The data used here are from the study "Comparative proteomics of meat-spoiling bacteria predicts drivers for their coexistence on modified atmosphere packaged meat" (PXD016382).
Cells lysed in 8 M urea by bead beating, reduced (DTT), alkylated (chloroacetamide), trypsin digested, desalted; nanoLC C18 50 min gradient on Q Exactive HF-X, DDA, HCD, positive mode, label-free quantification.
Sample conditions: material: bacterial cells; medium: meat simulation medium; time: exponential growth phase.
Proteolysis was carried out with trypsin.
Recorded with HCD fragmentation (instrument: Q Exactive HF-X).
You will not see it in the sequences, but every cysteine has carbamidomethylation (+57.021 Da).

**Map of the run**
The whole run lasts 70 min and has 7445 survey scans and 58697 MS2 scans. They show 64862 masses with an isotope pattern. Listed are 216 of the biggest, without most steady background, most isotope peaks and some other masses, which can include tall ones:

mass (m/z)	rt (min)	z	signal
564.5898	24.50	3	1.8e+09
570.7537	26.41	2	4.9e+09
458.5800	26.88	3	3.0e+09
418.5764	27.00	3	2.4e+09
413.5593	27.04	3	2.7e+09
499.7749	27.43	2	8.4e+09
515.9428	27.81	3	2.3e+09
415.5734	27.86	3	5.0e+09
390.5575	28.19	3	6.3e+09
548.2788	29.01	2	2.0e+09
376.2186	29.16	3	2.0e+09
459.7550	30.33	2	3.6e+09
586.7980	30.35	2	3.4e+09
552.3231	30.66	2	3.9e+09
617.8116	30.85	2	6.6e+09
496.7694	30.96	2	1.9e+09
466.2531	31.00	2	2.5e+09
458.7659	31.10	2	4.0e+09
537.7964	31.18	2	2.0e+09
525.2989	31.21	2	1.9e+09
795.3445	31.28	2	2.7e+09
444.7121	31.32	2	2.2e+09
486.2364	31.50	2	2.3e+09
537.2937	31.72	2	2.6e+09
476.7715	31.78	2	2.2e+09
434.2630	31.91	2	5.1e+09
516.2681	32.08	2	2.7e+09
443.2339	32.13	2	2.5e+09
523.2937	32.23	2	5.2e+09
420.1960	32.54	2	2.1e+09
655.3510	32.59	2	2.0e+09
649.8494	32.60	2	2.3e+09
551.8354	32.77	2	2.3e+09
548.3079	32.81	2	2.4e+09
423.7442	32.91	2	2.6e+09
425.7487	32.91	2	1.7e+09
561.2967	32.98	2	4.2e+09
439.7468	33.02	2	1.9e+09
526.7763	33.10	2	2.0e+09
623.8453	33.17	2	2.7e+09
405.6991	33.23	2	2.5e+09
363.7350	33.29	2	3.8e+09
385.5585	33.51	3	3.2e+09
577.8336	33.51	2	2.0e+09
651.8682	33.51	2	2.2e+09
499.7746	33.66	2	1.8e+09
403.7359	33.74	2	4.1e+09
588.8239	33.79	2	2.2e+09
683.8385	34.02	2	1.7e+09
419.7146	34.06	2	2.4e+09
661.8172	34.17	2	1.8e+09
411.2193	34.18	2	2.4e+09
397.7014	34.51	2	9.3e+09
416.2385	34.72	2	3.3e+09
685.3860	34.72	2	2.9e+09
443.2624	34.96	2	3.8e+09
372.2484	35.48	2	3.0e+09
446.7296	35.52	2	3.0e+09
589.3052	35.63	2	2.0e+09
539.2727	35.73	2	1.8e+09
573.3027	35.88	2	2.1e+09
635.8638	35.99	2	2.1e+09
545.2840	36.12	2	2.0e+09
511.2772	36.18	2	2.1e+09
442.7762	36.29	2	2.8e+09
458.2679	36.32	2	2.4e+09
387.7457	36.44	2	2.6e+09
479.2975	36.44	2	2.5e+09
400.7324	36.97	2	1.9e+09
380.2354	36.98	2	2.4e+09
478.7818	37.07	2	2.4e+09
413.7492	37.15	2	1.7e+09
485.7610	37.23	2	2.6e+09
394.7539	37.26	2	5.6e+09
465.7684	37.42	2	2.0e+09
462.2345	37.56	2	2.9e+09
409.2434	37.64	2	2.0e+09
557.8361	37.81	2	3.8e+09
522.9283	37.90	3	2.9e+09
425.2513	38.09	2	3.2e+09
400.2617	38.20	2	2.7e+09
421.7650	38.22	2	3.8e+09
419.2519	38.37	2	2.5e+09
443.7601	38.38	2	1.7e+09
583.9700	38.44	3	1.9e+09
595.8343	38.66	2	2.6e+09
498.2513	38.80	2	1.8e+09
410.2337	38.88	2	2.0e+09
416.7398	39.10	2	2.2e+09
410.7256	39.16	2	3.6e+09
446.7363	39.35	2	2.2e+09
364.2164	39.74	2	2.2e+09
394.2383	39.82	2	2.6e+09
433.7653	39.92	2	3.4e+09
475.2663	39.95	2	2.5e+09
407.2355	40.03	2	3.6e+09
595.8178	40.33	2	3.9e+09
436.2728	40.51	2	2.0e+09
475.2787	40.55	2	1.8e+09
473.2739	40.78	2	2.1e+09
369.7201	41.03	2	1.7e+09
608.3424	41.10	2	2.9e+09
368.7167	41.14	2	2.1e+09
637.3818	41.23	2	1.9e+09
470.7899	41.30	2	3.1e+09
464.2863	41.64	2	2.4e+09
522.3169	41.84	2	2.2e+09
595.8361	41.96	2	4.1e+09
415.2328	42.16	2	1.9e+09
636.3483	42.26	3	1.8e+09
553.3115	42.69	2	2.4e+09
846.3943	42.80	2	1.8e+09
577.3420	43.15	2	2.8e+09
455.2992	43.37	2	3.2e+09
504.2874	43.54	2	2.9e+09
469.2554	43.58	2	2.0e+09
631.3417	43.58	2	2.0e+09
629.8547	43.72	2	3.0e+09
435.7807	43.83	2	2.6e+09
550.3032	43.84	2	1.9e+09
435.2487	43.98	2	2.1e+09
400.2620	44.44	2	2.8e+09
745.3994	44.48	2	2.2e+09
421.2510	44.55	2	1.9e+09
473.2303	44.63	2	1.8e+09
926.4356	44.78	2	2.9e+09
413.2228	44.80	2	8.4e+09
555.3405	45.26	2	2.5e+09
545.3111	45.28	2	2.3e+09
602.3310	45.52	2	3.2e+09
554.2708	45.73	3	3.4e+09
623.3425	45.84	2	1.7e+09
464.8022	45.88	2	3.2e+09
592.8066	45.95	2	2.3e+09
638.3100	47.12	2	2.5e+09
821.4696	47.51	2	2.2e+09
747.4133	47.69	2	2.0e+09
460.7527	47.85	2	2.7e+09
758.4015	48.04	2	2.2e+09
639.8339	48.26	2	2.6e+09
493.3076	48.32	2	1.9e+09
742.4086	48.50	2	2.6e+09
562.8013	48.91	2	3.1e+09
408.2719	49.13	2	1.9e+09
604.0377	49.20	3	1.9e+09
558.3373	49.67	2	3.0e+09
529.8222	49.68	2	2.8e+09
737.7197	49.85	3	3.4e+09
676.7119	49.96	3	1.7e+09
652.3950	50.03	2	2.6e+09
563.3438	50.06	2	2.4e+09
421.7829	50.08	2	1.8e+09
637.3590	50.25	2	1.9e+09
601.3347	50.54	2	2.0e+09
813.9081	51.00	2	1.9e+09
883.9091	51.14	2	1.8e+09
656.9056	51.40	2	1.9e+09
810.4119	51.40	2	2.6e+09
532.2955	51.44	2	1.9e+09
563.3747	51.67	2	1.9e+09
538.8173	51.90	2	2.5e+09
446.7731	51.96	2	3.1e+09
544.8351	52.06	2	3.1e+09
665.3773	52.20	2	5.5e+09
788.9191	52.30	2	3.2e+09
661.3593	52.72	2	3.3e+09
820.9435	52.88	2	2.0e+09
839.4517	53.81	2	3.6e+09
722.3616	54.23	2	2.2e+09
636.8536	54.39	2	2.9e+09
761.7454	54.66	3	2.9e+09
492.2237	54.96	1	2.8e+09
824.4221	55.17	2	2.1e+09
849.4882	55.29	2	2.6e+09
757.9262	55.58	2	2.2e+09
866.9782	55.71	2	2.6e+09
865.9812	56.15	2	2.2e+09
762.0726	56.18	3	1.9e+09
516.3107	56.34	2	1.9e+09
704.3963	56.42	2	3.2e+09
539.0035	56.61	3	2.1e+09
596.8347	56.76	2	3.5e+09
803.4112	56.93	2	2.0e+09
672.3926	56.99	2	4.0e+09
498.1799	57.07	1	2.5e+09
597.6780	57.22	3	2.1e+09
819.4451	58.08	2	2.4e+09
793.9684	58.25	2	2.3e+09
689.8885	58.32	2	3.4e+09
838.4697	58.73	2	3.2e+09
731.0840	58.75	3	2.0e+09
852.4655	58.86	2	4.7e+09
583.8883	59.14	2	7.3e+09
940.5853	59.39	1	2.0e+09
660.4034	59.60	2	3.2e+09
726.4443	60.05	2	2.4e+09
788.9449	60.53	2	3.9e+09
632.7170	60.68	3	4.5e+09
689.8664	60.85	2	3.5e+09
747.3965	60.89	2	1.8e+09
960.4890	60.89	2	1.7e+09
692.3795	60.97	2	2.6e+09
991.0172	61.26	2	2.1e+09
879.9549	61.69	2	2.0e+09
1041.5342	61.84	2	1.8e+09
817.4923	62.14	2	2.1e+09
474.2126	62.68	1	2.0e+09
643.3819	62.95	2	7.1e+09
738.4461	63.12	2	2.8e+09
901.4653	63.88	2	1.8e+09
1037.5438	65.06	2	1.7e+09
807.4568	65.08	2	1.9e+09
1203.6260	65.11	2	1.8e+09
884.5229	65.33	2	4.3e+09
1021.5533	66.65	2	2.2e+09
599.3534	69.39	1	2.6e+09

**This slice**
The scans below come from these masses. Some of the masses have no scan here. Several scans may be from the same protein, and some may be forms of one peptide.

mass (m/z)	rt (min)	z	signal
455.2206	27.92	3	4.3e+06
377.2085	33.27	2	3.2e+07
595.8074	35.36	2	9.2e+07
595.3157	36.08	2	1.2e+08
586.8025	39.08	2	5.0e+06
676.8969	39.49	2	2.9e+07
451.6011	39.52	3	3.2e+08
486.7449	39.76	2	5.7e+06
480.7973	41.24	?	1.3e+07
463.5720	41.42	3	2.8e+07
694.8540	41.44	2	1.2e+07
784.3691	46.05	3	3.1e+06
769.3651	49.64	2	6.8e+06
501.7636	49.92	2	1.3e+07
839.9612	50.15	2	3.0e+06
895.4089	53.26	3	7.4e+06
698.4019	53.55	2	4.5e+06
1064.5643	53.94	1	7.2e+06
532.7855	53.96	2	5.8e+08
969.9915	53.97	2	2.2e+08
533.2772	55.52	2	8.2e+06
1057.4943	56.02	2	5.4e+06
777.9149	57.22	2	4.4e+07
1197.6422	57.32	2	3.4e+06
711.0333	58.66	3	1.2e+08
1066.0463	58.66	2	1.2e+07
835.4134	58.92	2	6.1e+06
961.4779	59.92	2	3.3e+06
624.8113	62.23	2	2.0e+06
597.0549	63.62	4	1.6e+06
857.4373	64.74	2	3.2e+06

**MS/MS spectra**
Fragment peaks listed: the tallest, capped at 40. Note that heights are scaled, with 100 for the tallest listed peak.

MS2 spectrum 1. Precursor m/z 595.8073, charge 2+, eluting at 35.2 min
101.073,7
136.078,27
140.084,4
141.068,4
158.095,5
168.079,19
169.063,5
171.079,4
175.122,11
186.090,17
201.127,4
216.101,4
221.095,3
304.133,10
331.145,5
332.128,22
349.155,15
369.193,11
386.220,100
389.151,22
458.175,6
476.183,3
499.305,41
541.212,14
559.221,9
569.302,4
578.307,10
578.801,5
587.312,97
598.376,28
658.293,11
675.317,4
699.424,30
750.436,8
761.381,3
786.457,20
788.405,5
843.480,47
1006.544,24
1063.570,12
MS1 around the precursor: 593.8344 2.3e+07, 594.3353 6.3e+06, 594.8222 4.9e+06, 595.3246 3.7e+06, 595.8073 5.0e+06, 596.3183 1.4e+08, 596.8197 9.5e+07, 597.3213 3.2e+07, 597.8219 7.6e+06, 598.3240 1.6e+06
Likeliest peptide: no confident match

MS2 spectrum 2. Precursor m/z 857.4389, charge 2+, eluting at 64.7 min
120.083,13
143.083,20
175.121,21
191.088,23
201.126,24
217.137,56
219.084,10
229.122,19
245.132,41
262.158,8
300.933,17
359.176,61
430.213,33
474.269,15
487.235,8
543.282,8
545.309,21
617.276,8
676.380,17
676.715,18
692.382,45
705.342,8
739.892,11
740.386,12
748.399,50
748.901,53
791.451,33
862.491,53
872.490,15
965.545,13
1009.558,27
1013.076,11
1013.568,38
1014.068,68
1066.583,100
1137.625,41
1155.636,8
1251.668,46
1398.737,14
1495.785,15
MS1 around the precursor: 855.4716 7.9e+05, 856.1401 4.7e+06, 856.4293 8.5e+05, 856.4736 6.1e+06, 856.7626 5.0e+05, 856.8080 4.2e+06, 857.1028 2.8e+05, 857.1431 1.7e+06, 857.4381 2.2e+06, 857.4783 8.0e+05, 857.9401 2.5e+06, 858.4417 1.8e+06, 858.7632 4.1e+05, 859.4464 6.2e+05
Likeliest peptide: SMPFNAGFAVFAGLER (prob. 99%)
Source protein: Nicotinate phosphoribosyltransferase (CNY62_01005, A0A1D2LI65)
Interpreted peaks: y1 at 175.121, y4 at 474.269, y5 at 545.309, y6 at 692.382, y7 at 791.451, y8 at 862.491, y9 at 1009.558, y10 at 1066.583, y11 at 1137.625, y12 at 1251.668, y13 at 1398.737, y14 at 1495.785, y14 2+ at 748.399, b2 at 219.084, y14-NH3 2+ at 739.892, a2 at 191.088, int PF-CO at 217.137, int PF at 245.132, int PFN at 359.176, int PFNA at 430.213, int PFNAG at 487.235, F immonium at 120.083, y14 2+ 13C at 748.901

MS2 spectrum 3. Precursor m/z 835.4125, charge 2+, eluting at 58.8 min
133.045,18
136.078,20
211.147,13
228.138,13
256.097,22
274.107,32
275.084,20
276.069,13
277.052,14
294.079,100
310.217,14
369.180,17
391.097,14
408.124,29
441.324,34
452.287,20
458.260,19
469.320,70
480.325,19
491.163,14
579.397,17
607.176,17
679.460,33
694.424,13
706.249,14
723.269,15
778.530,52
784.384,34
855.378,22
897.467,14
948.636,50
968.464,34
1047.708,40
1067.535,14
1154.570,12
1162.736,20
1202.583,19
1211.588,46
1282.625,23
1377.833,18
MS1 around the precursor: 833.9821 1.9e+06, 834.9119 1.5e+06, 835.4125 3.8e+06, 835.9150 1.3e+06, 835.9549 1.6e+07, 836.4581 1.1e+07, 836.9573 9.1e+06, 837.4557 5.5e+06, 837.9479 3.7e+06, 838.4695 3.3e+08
Likeliest peptide: DGTLAGSVLTMDDAFR via the M+1 peak (prob. 90%)
Source protein: N-acetylglucosamine-6-phosphate deacetylase (nagA, A0A1D2LZL7)
Interpreted peaks: y7 at 855.378, y8 at 968.464, y9 at 1067.535, y10 at 1154.570, y11 at 1211.588, y12 at 1282.625, b3 at 274.107, b3-H2O at 256.097, b4-H2O at 369.180

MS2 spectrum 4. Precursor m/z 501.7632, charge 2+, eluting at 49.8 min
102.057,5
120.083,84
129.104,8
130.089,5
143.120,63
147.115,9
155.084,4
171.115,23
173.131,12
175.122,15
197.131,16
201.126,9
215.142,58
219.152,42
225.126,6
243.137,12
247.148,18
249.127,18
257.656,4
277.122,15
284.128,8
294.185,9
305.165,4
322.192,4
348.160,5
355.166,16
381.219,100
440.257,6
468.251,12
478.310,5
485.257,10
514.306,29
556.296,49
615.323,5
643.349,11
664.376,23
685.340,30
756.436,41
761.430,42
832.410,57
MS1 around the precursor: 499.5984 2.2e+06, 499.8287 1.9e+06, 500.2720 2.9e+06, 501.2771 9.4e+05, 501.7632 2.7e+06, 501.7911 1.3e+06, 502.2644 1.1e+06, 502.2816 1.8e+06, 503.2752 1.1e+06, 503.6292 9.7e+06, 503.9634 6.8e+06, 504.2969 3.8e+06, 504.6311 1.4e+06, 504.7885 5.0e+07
Likeliest peptide: AVFEAYFR (prob. 99%)
Source protein: Nicotinate phosphoribosyltransferase (CNY62_01005, A0A1D2LI65)
Interpreted peaks: y1 at 175.122, y2 at 322.192, y3 at 485.257, y4 at 556.296, y5 at 685.340, y6 at 832.410, b2 at 171.115, y2-NH3 at 305.165, a2 at 143.120, int FEA at 348.160, E immonium at 102.057, F immonium at 120.083

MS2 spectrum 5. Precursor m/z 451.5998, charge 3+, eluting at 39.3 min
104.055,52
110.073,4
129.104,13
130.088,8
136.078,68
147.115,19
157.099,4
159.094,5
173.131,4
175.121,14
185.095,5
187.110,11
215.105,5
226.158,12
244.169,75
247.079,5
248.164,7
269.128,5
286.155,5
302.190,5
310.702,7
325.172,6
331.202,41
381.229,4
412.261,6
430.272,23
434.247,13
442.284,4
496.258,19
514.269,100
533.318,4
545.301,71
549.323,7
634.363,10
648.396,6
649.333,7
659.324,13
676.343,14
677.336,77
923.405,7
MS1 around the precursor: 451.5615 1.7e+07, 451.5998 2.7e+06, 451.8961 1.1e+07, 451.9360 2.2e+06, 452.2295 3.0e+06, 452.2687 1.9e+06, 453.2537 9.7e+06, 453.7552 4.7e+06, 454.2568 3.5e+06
Likeliest peptide: LIHGQVATVWTK (prob. 90%)
Source protein: Fructose-specific PTS enzymes: IIB component (levE, A0A2X0QLZ7)
Interpreted peaks: y1 at 147.115, y2 at 248.164, y3 at 434.247, y4 at 533.318, y5 at 634.363, b5 at 549.323, b6 at 648.396, y1-H2O at 129.104, y1-NH3 at 130.088, H immonium at 110.073, W immonium at 159.094

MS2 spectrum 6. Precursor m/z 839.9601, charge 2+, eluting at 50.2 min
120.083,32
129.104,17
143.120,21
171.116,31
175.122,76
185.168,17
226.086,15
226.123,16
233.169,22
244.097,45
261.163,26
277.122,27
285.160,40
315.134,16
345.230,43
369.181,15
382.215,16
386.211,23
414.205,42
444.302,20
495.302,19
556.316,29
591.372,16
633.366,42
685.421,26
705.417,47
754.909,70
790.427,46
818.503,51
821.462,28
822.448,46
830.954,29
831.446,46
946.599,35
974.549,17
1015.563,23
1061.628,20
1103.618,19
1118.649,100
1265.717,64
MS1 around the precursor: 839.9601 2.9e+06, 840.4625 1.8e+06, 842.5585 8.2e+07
Likeliest peptide: VANEFGDKINFVGIR (prob. 99%)
Source protein: Nicotinate phosphoribosyltransferase (CNY62_01005, A0A1D2LI65)
Interpreted peaks: y1 at 175.122, y3 at 345.230, y4 at 444.302, y5 at 591.372, y6 at 705.417, y7 at 818.503, y8 at 946.599, y9 at 1061.628, y10 at 1118.649, y11 at 1265.717, y11 2+ at 633.366, y13 2+ at 754.909, y14 2+ at 790.427, b2 at 171.116, b3 at 285.160, b4 at 414.205, a2 at 143.120, a4 at 386.211, precursor-H2O 2+ at 830.954, precursor-NH3 2+ at 831.446, int NE-H2O at 226.086, int NE at 244.097, int EF at 277.122, int ANE at 315.134, F immonium at 120.083

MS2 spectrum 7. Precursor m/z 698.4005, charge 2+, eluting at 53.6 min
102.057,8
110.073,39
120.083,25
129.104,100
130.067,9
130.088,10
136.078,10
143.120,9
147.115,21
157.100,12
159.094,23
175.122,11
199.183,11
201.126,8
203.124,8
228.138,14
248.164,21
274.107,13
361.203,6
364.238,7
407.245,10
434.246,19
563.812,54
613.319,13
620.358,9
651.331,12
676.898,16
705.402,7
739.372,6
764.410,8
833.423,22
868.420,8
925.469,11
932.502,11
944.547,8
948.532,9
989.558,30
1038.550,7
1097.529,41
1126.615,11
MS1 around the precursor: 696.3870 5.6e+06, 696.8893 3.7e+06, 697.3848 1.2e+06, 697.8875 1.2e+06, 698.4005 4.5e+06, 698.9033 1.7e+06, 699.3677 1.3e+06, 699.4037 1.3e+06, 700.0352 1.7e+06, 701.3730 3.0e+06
Against scan 5, this peptide measures about 43.01 Da heavier. Recurring here: scan 5's y1, y2 and y3.
Likeliest peptide: [+43.0058]-LIHGQVATVWTK (prob. 85%); else another sequence or form (prob. 15%)
Source protein: Fructose-specific PTS enzymes: IIB component (levE, A0A2X0QLZ7)
Interpreted peaks: y1 at 147.115, y2 at 248.164, y3 at 434.246, y6 at 705.402, y9 at 989.558, y10 at 1126.615, y10 2+ at 563.812, y11 2+ at 620.358, b1 at 157.100, b3 at 407.245, y1-NH3 at 130.088, b9-H2O at 944.547, a1 at 129.104, int TV at 201.126, int QV at 228.138, H immonium at 110.073, W immonium at 159.094

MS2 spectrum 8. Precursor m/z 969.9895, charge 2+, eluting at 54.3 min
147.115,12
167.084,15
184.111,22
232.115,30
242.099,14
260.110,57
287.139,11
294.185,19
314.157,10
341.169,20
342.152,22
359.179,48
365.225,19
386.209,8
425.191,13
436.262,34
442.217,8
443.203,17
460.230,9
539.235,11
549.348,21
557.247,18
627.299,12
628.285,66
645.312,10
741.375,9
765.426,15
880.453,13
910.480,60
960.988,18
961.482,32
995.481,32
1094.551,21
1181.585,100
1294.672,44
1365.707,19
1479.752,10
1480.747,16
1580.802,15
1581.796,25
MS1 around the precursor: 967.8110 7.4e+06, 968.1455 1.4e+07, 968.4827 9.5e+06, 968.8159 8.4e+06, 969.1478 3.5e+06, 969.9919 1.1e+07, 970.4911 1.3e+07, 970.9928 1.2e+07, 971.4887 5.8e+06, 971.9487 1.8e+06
Likeliest peptide: QMVTNAISVDDTDIAAFK (prob. 99%)
Source protein: Fructose-specific PTS enzymes: IIB component (levE, A0A2X0QLZ7)
Interpreted peaks: y1 at 147.115, y2 at 294.185, y3 at 365.225, y4 at 436.262, y5 at 549.348, y7 at 765.426, y8 at 880.453, y9 at 995.481, y10 at 1094.551, y11 at 1181.585, y12 at 1294.672, y13 at 1365.707, y14 at 1479.752, y15 at 1580.802, b2 at 260.110, b3 at 359.179, b4 at 460.230, b6 at 645.312, b2-H2O at 242.099, b3-H2O at 341.169, b3-NH3 at 342.152, b4-H2O at 442.217, b4-NH3 at 443.203, b5-NH3 at 557.247, b6-H2O at 627.299, b6-NH3 at 628.285, b7-NH3 at 741.375, a2 at 232.115, precursor-H2O 2+ at 960.988, precursor-NH3 2+ at 961.482, int TNA at 287.139, int VTNA at 386.209, y14 13C at 1480.747, y15 13C at 1581.796

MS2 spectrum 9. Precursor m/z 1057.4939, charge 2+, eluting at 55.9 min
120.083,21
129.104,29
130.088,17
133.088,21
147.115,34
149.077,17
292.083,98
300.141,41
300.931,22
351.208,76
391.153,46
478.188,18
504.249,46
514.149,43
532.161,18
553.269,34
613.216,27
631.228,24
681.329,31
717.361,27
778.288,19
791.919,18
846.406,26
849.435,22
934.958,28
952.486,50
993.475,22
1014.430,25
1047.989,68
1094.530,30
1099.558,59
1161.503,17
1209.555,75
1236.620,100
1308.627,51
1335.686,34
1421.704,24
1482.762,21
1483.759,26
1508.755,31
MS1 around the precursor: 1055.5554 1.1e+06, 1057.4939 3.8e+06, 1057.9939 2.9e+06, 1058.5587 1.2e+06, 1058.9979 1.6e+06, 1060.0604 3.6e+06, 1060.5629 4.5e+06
Likeliest peptide: MCVSQSLVDTFENVNQDK (prob. 99%)
Source protein: Serine aminopeptidase S33 domain-containing protein (BTBSAS_10109, A0A2X0QBM5)
Interpreted peaks: y1 at 147.115, y4 at 504.249, y6 at 717.361, y7 at 846.406, y8 at 993.475, y9 at 1094.530, y10 at 1209.555, y11 at 1308.627, y12 at 1421.704, y13 at 1508.755, b2 at 292.083, b3 at 391.153, b4 at 478.188, y1-H2O at 129.104, y1-NH3 at 130.088, F immonium at 120.083
Likely co-fragmented peptide: EDGDDVFVHFSAIQSDGFK, 2+, precursor 1056.99. Ions: y3 at 351.208, b5 at 532.161, y5 at 553.269, b6 at 631.228, y6 at 681.329, y9 at 952.486, b9 at 1014.430, y10 at 1099.558, b10 at 1161.503, y11 at 1236.620, y12 at 1335.686, y13 at 1482.762

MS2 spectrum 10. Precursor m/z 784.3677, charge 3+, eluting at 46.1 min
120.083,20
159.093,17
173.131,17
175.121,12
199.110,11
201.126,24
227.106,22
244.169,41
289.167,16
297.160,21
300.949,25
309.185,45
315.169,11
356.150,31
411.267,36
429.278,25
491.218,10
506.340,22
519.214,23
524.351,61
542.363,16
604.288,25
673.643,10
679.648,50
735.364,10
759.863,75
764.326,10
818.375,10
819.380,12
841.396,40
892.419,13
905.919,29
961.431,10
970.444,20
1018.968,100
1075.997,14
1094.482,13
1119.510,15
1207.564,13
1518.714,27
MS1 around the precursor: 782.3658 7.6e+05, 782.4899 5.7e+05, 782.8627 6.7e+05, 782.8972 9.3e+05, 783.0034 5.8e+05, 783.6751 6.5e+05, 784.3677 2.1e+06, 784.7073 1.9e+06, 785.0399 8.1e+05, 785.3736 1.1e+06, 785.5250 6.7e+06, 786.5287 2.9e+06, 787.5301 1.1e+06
Likeliest peptide: ISNPEEYPVDLSDKCWENR (prob. 99%)
Source protein: Nicotinate phosphoribosyltransferase (CNY62_01005, A0A1D2LI65)
Interpreted peaks: y1 at 175.121, y2 at 289.167, y4 at 604.288, y5 at 764.326, y6 at 892.419, y8 at 1094.482, y9 at 1207.564, y12 at 1518.714, y12 2+ at 759.863, y13 2+ at 841.396, y14 2+ at 905.919, y15 2+ at 970.444, y16 2+ at 1018.968, y16 3+ at 679.648, y17 2+ at 1075.997, y18 2+ at 1119.510, b2 at 201.126, b3 at 315.169, y15-H2O 2+ at 961.431, b3-H2O at 297.160, a2 at 173.131, int PE-CO at 199.110, int PE at 227.106, int PEE at 356.150, int PEEY at 519.214, W immonium at 159.093

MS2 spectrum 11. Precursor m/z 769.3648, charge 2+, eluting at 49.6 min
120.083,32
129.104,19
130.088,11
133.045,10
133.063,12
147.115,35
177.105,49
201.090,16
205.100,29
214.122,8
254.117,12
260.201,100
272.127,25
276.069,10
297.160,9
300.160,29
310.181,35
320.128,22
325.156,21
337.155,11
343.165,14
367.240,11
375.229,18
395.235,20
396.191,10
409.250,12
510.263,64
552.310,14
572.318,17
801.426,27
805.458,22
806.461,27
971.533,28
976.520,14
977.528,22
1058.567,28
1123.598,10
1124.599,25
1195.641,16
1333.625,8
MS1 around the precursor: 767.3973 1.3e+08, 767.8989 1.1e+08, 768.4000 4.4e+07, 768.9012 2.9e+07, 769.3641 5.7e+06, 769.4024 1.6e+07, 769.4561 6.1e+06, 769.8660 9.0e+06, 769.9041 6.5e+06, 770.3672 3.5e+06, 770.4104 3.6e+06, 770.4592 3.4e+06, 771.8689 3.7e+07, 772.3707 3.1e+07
Likeliest peptide: GFDCSGLTQYVYK (prob. 99%)
Source protein: Putative cell wall-associated hydrolase (BTBSAS_30131, A0A1D2KP47)
Interpreted peaks: y1 at 147.115, y2 at 310.181, y3 at 409.250, y4 at 572.318, y6 at 801.426, y8 at 971.533, y9 at 1058.567, y11 at 1333.625, b2 at 205.100, b3 at 320.128, y1-H2O at 129.104, y1-NH3 at 130.088, a2 at 177.105, F immonium at 120.083, C(cam) immonium at 133.045
Likely co-fragmented peptide: EAAAAFGNPGVYLEK, 2+, precursor 768.90. Ions: b2 at 201.090, b3 at 272.127, b4 at 343.165, y4 at 552.310, y7 at 805.458, y9 at 976.520, y10 at 1123.598

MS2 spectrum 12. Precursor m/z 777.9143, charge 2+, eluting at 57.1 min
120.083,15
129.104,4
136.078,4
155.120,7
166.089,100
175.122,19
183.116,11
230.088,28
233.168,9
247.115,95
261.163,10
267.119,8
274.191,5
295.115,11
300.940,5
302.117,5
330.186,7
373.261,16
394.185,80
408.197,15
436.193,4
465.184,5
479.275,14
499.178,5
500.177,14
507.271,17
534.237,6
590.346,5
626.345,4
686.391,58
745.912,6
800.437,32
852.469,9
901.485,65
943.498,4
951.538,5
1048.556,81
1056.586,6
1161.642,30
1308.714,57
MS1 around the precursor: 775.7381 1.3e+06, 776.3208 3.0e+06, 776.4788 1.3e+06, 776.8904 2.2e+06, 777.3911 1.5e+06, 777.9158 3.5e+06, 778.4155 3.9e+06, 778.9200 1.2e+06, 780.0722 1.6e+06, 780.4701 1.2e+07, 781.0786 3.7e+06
Likeliest peptide: VM[+15.9949]FLFTNPTDVVR (prob. 99%)
Source protein: Fructose-specific PTS enzymes: IIB component (levE, A0A2X0QLZ7)
Interpreted peaks: y1 at 175.122, y2 at 274.191, y3 at 373.261, y6 at 686.391, y7 at 800.437, y8 at 901.485, y9 at 1048.556, y10 at 1161.642, y11 at 1308.714, b2 at 247.115, b3 at 394.185, b4 at 507.271, b2-CH4SO at 183.116, b3-CH4SO at 330.186, b5-CH4SO at 590.346, a4 at 479.275, precursor-CH4SO 2+ at 745.912, int FL-CO at 233.168, int FL at 261.163, int M[+15.9949]F-CO at 267.119, int M[+15.9949]F at 295.115, F immonium at 120.083

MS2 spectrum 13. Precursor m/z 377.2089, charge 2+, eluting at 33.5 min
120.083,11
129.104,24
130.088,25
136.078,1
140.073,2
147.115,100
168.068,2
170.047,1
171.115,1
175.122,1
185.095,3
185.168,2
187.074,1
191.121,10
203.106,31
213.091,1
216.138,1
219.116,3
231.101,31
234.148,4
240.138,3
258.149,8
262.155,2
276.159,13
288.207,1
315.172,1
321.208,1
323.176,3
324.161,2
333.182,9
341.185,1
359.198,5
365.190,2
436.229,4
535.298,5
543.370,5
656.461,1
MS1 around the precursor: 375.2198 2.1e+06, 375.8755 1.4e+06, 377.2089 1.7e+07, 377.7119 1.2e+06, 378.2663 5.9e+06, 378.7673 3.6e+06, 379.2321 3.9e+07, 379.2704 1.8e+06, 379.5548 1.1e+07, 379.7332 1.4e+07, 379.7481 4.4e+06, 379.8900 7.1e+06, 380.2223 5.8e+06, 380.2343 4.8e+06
Likeliest peptide: AFVAMSK (prob. 99%)
Source protein: DUF948 domain-containing protein (BTBSAS_200006, A0A1D2JX49)
Interpreted peaks: y1 at 147.115, y2 at 234.148, y3 at 365.190, y4 at 436.229, y5 at 535.298, b2 at 219.116, y1-H2O at 129.104, y1-NH3 at 130.088, y2-H2O at 216.138, a2 at 191.121, int VA at 171.115, F immonium at 120.083

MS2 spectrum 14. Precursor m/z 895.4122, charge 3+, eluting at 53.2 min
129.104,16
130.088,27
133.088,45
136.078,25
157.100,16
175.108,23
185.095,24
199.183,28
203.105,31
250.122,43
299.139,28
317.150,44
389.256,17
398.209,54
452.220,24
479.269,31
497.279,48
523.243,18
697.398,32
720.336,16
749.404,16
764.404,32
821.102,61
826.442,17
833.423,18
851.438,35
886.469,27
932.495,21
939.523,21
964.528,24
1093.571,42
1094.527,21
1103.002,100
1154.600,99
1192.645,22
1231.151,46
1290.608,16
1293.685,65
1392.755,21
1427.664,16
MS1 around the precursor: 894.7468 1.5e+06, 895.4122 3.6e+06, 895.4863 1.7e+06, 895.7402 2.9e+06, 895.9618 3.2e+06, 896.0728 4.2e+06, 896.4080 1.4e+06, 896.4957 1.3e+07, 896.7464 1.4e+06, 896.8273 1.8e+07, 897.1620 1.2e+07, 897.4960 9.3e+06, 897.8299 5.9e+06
Likeliest peptide: TTNYPDDSYSLHTDFYQINMMK (prob. 90%)
Source protein: Nicotinate phosphoribosyltransferase (CNY62_01005, A0A1D2LI65)
Interpreted peaks: y4 at 523.243, y10 at 1290.608, y11 at 1427.664, y18 2+ at 1103.002, b2 at 203.105, b3 at 317.150, y1-H2O at 129.104, y1-NH3 at 130.088, b2-H2O at 185.095, b3-H2O at 299.139, a2 at 175.108, Y immonium at 136.078

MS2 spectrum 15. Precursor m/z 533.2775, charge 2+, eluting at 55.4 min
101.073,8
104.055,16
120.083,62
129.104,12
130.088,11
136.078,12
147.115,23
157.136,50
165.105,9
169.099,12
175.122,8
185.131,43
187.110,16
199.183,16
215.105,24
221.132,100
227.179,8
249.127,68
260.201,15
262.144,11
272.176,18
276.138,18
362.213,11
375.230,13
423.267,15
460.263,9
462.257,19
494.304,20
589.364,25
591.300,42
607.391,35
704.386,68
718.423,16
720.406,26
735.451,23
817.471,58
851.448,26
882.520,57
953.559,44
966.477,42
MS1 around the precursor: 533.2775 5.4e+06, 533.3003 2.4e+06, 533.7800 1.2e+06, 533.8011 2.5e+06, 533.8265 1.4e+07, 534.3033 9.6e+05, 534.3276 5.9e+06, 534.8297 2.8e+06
Likeliest peptide: VN[+0.9840]MMTLLDK (prob. 99%)
Source protein: Fructose-specific PTS enzymes: IIB component (levE, A0A2X0QLZ7)
Interpreted peaks: y1 at 147.115, y2 at 262.144, y3 at 375.230, y5 at 589.364, y6 at 720.406, y7 at 851.448, y8 at 966.477, b2 at 215.105, y1-H2O at 129.104, y1-NH3 at 130.088, a2 at 187.110, M immonium at 104.055

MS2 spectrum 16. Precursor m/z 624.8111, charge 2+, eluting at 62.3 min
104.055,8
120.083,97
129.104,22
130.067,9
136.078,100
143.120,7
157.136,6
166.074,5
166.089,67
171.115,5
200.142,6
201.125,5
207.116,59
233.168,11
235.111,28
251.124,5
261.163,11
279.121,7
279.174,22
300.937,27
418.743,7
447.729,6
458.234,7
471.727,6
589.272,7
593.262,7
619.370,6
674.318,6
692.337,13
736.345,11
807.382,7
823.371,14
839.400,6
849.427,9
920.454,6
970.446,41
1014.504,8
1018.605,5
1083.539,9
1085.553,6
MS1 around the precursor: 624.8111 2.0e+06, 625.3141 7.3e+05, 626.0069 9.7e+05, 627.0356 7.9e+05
Likeliest peptide: YADDKVMFLF (prob. 99%)
Source protein: Fructose-specific PTS enzymes: IIB component (levE, A0A2X0QLZ7)
Interpreted peaks: y1 at 166.089, y2 at 279.174, y8 at 1014.504, y9 at 1085.553, b2 at 235.111, b5 at 593.262, b6 at 692.337, b7 at 823.371, b8 at 970.446, b9 at 1083.539, y2-H2O at 261.163, b6-H2O at 674.318, a2 at 207.116, int MF-CO at 251.124, int MF at 279.121, int DDKV at 458.234, M immonium at 104.055, F immonium at 120.083, Y immonium at 136.078

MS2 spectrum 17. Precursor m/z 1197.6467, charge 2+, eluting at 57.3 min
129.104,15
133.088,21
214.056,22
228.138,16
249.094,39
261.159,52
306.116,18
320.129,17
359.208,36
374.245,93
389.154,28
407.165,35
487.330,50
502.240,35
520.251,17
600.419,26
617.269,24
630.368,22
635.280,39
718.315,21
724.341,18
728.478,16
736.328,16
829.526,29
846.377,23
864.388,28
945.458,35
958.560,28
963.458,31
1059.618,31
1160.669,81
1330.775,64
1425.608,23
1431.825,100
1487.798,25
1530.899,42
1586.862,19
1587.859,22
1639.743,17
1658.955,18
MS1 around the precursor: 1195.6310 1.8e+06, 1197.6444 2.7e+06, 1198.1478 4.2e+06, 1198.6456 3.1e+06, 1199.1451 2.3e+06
Likeliest peptide: TM[+15.9949]GTLDTQVTGITTETQLILNK (prob. 99%)
Source protein: DUF948 domain-containing protein (BTBSAS_200006, A0A1D2JX49)
Interpreted peaks: y2 at 261.159, y3 at 374.245, y4 at 487.330, y5 at 600.419, y6 at 728.478, y7 at 829.526, y9 at 1059.618, y10 at 1160.669, y12 at 1330.775, y13 at 1431.825, y14 at 1530.899, y15 at 1658.955, b2 at 249.094, b3 at 306.116, b4 at 407.165, b5 at 520.251, b6 at 635.280, b7 at 736.328, b8 at 864.388, b9 at 963.458, y1-H2O at 129.104, b4-H2O at 389.154, b5-H2O at 502.240, b6-H2O at 617.269, b7-H2O at 718.315, b8-H2O at 846.377, int QV at 228.138

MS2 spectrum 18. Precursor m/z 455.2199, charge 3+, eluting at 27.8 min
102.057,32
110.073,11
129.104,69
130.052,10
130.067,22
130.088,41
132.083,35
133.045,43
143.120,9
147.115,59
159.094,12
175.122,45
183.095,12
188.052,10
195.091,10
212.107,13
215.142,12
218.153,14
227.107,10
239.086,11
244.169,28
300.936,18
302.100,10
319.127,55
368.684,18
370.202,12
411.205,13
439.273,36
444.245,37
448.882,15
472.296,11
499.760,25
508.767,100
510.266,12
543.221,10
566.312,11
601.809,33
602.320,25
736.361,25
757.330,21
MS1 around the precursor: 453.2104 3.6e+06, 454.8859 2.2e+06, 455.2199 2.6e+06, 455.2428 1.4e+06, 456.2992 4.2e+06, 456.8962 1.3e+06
Likeliest peptide: CWENRNENIK via the M+1 peak (prob. 70%); else another sequence or form (prob. 30%)
Source protein: Nicotinate phosphoribosyltransferase (CNY62_01005, A0A1D2LI65), if the peptide is right
Interpreted peaks: y1 at 147.115, y7 2+ at 444.245, y8 2+ at 508.767, y9 2+ at 601.809, y1-NH3 at 130.088, y8-H2O 2+ at 499.760, b8-H2O 2+ at 543.221, a1 at 133.045, a2 at 319.127, precursor-H2O 3+ at 448.882, W immonium at 159.094

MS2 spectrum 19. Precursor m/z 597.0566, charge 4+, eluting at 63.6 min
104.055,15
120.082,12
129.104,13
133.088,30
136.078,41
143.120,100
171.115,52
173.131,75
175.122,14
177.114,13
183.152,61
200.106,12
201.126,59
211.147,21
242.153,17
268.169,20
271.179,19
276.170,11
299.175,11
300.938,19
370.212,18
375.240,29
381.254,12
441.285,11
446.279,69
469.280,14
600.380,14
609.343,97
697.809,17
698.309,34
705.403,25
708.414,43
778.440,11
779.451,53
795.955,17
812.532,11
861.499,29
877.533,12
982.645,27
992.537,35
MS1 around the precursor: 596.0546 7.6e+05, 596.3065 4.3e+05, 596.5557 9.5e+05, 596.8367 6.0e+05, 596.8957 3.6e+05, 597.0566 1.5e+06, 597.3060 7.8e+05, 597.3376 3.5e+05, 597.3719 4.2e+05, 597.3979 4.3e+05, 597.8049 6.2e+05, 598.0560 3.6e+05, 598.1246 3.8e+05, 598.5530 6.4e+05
Likeliest peptide: unknown

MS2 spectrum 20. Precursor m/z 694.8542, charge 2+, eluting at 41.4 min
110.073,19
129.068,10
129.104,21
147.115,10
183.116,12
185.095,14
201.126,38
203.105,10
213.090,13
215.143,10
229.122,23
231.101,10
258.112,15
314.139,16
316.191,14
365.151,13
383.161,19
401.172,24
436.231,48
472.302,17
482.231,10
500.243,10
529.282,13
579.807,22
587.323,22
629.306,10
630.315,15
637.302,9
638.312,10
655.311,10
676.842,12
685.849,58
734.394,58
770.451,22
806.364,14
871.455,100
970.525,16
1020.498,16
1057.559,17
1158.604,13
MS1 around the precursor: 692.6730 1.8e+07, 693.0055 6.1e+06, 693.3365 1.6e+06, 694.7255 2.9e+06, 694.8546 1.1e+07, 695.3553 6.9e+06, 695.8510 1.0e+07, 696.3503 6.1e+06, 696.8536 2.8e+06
Likeliest peptide: ETTSVHFDRPSL (prob. 99%)
Source protein: Nicotinate phosphoribosyltransferase (CNY62_01005, A0A1D2LI65)
Interpreted peaks: y3 at 316.191, y5 at 587.323, y6 at 734.394, y7 at 871.455, y7 2+ at 436.231, y8 at 970.525, y9 at 1057.559, y9 2+ at 529.282, y10 at 1158.604, y10 2+ at 579.807, b2 at 231.101, b6 at 655.311, b11 2+ at 629.306, y2-H2O at 201.126, b2-H2O at 213.090, b3-H2O at 314.139, b4-H2O at 401.172, b5-H2O at 500.243, b6-H2O at 637.302, a2 at 203.105, precursor-H2O 2+ at 685.849, int PS at 185.095, H immonium at 110.073

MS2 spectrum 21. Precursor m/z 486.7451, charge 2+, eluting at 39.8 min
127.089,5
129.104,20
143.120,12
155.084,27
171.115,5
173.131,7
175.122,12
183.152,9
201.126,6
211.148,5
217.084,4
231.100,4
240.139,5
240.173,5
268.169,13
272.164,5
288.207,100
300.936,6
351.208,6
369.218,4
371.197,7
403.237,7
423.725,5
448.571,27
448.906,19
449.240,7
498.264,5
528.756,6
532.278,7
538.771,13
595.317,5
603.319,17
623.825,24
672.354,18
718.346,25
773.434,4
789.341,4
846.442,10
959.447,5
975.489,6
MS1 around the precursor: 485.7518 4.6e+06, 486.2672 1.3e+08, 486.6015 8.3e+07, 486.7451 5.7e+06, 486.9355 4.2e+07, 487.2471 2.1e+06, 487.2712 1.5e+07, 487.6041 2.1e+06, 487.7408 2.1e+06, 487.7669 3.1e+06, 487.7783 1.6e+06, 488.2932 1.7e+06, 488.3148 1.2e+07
Likeliest peptide: DEYVAFTK (prob. 60%); else another sequence or form (prob. 40%)
Source protein: Nicotinate phosphoribosyltransferase (CNY62_01005, A0A1D2LI65), if the peptide is right
Interpreted peaks: y4-NH3 at 449.240, a2 at 217.084

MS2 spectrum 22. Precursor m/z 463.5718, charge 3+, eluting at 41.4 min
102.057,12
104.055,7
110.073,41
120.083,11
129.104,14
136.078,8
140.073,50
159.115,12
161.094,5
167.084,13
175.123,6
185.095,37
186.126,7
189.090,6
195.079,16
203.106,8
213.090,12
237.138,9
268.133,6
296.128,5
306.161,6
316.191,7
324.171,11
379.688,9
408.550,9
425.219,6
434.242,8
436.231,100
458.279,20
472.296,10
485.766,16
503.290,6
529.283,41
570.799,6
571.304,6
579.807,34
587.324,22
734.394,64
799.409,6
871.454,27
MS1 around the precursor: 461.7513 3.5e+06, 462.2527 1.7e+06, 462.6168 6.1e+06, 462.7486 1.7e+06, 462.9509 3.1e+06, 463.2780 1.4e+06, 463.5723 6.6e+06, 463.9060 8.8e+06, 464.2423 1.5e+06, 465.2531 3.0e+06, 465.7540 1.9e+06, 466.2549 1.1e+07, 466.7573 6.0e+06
The same neutral mass as scan 20, in a different charge state and at about the same time. Recurring here: that scan's y3, y5, y6, y7, y7 2+, y9 2+ and y10 2+.
Likeliest peptide: ETTSVHFDRPSL (prob. 99%)
Source protein: Nicotinate phosphoribosyltransferase (CNY62_01005, A0A1D2LI65)
Interpreted peaks: y3 at 316.191, y4 at 472.296, y5 at 587.324, y6 at 734.394, y7 at 871.454, y7 2+ at 436.231, y8 2+ at 485.766, y9 2+ at 529.283, y10 2+ at 579.807, y10-H2O 2+ at 570.799, b2-H2O at 213.090, a1 at 102.057, a2 at 203.106, int TS-CO at 161.094, int PS-H2O at 167.084, int PS at 185.095, int TS at 189.090, int VH at 237.138, int SVH-H2O at 306.161, int SVH at 324.171, int TSVH at 425.219, H immonium at 110.073, F immonium at 120.083, y10-H2O 2+ 13C at 571.304

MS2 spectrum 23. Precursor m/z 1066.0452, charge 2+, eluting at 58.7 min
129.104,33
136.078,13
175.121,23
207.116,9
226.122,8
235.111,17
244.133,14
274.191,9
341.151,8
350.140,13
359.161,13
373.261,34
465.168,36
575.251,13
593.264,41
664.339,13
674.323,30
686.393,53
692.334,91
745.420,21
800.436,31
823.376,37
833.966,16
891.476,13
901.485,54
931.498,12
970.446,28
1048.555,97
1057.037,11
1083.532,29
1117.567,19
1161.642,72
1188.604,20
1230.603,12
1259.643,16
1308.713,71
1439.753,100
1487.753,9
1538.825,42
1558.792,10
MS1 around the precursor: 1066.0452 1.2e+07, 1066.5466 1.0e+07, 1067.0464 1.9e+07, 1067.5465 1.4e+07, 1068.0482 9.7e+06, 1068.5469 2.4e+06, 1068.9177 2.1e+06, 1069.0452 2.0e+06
Relative to scan 16, the neutral mass is about 882.47 Da heavier. The peaks in common include that scan's b2, b5, b6, b7, b8 and b9. Moved by the same mass: that scan's y1 to 1048.555 (y9 here), y2 to 1161.642 (y10 here).
Likeliest peptide: YADDKVMFLFTNPTDVVR (prob. 99%)
Source protein: Fructose-specific PTS enzymes: IIB component (levE, A0A2X0QLZ7)
Interpreted peaks: y1 at 175.121, y2 at 274.191, y3 at 373.261, y6 at 686.393, y7 at 800.436, y8 at 901.485, y9 at 1048.555, y10 at 1161.642, y11 at 1308.713, y12 at 1439.753, y13 at 1538.825, y14 2+ at 833.966, y15 2+ at 891.476, b2 at 235.111, b3 at 350.140, b4 at 465.168, b5 at 593.264, b6 at 692.334, b7 at 823.376, b8 at 970.446, b9 at 1083.532, b10 at 1230.603, b5-H2O at 575.251, b6-H2O at 674.323, a2 at 207.116, a6 at 664.339, precursor-H2O 2+ at 1057.037, int DK at 244.133, int DDK at 359.161, Y immonium at 136.078

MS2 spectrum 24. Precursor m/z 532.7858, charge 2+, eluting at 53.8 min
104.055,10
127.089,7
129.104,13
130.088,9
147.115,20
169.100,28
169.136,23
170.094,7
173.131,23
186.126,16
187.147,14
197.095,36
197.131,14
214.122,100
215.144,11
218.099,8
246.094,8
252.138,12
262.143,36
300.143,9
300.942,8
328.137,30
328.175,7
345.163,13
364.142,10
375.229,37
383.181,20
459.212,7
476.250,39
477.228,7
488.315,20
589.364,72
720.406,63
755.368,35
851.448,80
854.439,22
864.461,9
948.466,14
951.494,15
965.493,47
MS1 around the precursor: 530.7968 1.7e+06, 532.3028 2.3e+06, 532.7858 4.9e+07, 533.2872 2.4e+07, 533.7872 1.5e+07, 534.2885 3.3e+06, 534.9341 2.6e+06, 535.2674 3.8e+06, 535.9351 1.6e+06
Relative to scan 15, the neutral mass is about 0.98 Da lighter. Recurring here: that scan's y1, y2, y3, y5, y6 and y7. Moved by the same mass: that scan's b2 to 214.122, y8 to 965.493.
Likeliest peptide: VNMMTLLDK (prob. 99%)
Source protein: Fructose-specific PTS enzymes: IIB component (levE, A0A2X0QLZ7)
Interpreted peaks: y1 at 147.115, y2 at 262.143, y3 at 375.229, y4 at 488.315, y5 at 589.364, y6 at 720.406, y7 at 851.448, y8 at 965.493, b2 at 214.122, b3 at 345.163, y1-H2O at 129.104, y1-NH3 at 130.088, y8-NH3 at 948.466, b2-NH3 at 197.095, b3-NH3 at 328.137, a2 at 186.126, int TL-CO at 187.147, int TL-H2O at 197.131, int TL at 215.144, int NM-CO at 218.099, int NM at 246.094, int MMT at 364.142, int MMTL at 477.228, M immonium at 104.055

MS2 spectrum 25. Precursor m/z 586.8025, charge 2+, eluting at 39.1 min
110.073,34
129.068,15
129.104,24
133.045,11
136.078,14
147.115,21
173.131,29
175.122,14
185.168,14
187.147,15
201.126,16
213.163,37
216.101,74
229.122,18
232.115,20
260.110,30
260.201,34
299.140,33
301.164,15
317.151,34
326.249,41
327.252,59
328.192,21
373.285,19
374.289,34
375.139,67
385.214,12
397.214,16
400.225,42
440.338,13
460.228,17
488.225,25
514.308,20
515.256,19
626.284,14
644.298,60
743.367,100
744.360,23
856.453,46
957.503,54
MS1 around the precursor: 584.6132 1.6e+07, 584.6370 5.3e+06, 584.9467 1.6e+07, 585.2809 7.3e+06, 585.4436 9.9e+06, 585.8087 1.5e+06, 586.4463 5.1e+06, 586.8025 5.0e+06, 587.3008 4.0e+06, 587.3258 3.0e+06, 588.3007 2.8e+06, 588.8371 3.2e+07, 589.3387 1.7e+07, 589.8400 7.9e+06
Likeliest peptide: TNTLVEDVN[-17.0265]GK (prob. 70%); else another sequence or form (prob. 30%)
Source protein: DUF948 domain-containing protein (BTBSAS_200006, A0A1D2JX49), if the peptide is right
Interpreted peaks: y1 at 147.115, y4 at 400.225, y5 at 515.256, y6 at 644.298, y7 at 743.367, y8 at 856.453, y9 at 957.503, b2 at 216.101, b3 at 317.151, y1-H2O at 129.104, y6-H2O at 626.284, b3-H2O at 299.140, int LV-CO at 185.168, int VE-CO at 201.126, int LV at 213.163, int VE at 229.122

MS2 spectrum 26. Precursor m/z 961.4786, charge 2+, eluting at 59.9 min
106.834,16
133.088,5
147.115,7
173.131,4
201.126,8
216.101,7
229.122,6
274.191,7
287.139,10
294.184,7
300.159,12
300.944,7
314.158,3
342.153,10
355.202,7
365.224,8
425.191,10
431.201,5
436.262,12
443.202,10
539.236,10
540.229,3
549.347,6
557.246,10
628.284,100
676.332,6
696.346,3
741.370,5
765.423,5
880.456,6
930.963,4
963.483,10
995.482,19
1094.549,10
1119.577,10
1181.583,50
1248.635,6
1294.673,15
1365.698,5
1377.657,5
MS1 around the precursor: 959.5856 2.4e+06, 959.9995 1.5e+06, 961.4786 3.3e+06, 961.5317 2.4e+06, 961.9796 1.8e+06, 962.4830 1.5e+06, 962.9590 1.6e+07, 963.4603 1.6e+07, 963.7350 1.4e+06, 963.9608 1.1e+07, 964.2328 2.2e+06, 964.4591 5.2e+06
Against scan 8, this peptide measures about 17.02 Da lighter. Shared peaks include that scan's y5, y7, y8, y9, y10, y11, y12 and y13. Shifted by that mass: that scan's b3 to 342.153, b4 to 443.202, b6 to 628.284.
Likeliest peptide: [-17.0265]-QMVTNAISVDDTDIAAFK (prob. 99%)
Source protein: Fructose-specific PTS enzymes: IIB component (levE, A0A2X0QLZ7)
Interpreted peaks: y1 at 147.115, y2 at 294.184, y3 at 365.224, y4 at 436.262, y5 at 549.347, y7 at 765.423, y8 at 880.456, y9 at 995.482, y10 at 1094.549, y11 at 1181.583, y12 at 1294.673, y13 at 1365.698, b3 at 342.153, b4 at 443.202, b5 at 557.246, b6 at 628.284, b7 at 741.370, b4-H2O at 425.191, b5-H2O at 539.236, a3 at 314.158, int VT-CO at 173.131, int VT at 201.126, int TN at 216.101, int DI at 229.122, int TNA at 287.139, int DIA at 300.159

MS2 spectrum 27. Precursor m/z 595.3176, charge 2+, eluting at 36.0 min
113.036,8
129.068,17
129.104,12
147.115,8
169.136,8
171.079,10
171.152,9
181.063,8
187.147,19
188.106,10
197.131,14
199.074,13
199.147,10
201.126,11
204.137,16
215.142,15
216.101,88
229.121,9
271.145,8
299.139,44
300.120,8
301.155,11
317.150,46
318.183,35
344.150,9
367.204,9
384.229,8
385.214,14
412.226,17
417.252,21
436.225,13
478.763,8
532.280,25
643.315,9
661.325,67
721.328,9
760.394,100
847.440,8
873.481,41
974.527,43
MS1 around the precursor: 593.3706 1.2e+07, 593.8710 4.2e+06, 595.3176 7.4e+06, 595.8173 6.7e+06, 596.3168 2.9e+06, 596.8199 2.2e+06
Likeliest peptide: TNTLVEDVNGK (prob. 99%)
Source protein: DUF948 domain-containing protein (BTBSAS_200006, A0A1D2JX49)
Interpreted peaks: y1 at 147.115, y2 at 204.137, y3 at 318.183, y4 at 417.252, y5 at 532.280, y6 at 661.325, y7 at 760.394, y8 at 873.481, y9 at 974.527, b2 at 216.101, b3 at 317.150, y1-H2O at 129.104, y3-NH3 at 301.155, y6-H2O at 643.315, y9-H2O 2+ at 478.763, b2-NH3 at 199.074, b3-H2O at 299.139, b3-NH3 at 300.120, b4-H2O at 412.226, a2 at 188.106, int TL-CO at 187.147, int TL-H2O at 197.131, int VE-CO at 201.126, int TL at 215.142, int VE at 229.121, int VNG at 271.145, int VED at 344.150

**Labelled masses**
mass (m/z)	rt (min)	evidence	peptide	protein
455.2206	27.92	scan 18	CWENRNENIK via the M+1 peak (uncertain)	Nicotinate phosphoribosyltransferase (A0A1D2LI65), if the peptide is right
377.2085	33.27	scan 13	AFVAMSK	DUF948 domain-containing protein (A0A1D2JX49)
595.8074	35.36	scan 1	no label	-
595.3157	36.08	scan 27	TNTLVEDVNGK	DUF948 domain-containing protein (A0A1D2JX49)
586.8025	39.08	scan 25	TNTLVEDVN[-17.0265]GK (uncertain)	DUF948 domain-containing protein (A0A1D2JX49), if the peptide is right
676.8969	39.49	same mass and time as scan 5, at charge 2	LIHGQVATVWTK	levE
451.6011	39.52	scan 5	LIHGQVATVWTK	levE
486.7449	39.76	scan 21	DEYVAFTK (uncertain)	Nicotinate phosphoribosyltransferase (A0A1D2LI65), if the peptide is right
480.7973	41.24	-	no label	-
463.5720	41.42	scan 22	ETTSVHFDRPSL	Nicotinate phosphoribosyltransferase (A0A1D2LI65)
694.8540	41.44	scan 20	ETTSVHFDRPSL	Nicotinate phosphoribosyltransferase (A0A1D2LI65)
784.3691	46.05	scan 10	ISNPEEYPVDLSDKCWENR	Nicotinate phosphoribosyltransferase (A0A1D2LI65)
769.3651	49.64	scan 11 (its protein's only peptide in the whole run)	GFDCSGLTQYVYK	Putative cell wall-associated hydrolase (A0A1D2KP47) (rests on one peptide)
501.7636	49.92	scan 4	AVFEAYFR	Nicotinate phosphoribosyltransferase (A0A1D2LI65)
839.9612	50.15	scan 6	VANEFGDKINFVGIR	Nicotinate phosphoribosyltransferase (A0A1D2LI65)
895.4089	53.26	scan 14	TTNYPDDSYSLHTDFYQINMMK	Nicotinate phosphoribosyltransferase (A0A1D2LI65)
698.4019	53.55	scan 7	[+43.0058]-LIHGQVATVWTK	levE
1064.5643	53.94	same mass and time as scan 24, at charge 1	VNMMTLLDK	levE
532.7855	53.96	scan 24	VNMMTLLDK	levE
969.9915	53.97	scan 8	QMVTNAISVDDTDIAAFK	levE
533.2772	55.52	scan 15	VN[+0.9840]MMTLLDK	levE
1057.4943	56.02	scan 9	MCVSQSLVDTFENVNQDK	Serine aminopeptidase S33 domain-containing protein (A0A2X0QBM5)
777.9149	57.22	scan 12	VM[+15.9949]FLFTNPTDVVR	levE
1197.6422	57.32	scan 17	TM[+15.9949]GTLDTQVTGITTETQLILNK	DUF948 domain-containing protein (A0A1D2JX49)
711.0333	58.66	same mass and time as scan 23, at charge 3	YADDKVMFLFTNPTDVVR	levE
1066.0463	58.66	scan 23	YADDKVMFLFTNPTDVVR	levE
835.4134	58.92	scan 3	DGTLAGSVLTMDDAFR via the M+1 peak	nagA
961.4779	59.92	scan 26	[-17.0265]-QMVTNAISVDDTDIAAFK	levE
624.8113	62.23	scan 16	YADDKVMFLF	levE
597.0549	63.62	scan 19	no label	-
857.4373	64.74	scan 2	SMPFNAGFAVFAGLER	Nicotinate phosphoribosyltransferase (A0A1D2LI65)

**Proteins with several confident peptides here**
- Scans 2, 4, 6, 10, 14, 20 and 22: 6 peptides of Nicotinate phosphoribosyltransferase (CNY62_01005, A0A1D2LI65). These scans cover residues 2-23, 35-58, 249-263, 455-473 and 486-497 of its 497 residues. Scans 18 and 21 may belong here too.
- Scans 5, 7, 8, 12, 15, 16, 23, 24 and 26: 6 peptides of Fructose-specific PTS enzymes: IIB component (levE, A0A2X0QLZ7). These scans cover residues 12-23, 74-91, 114-131 and 151-159 of its 161 residues.
- Scans 13, 17 and 27: 3 peptides of DUF948 domain-containing protein (BTBSAS_200006, A0A1D2JX49). These scans cover residues 26-32 and 40-72 of its 142 residues. Scan 25 may belong here too.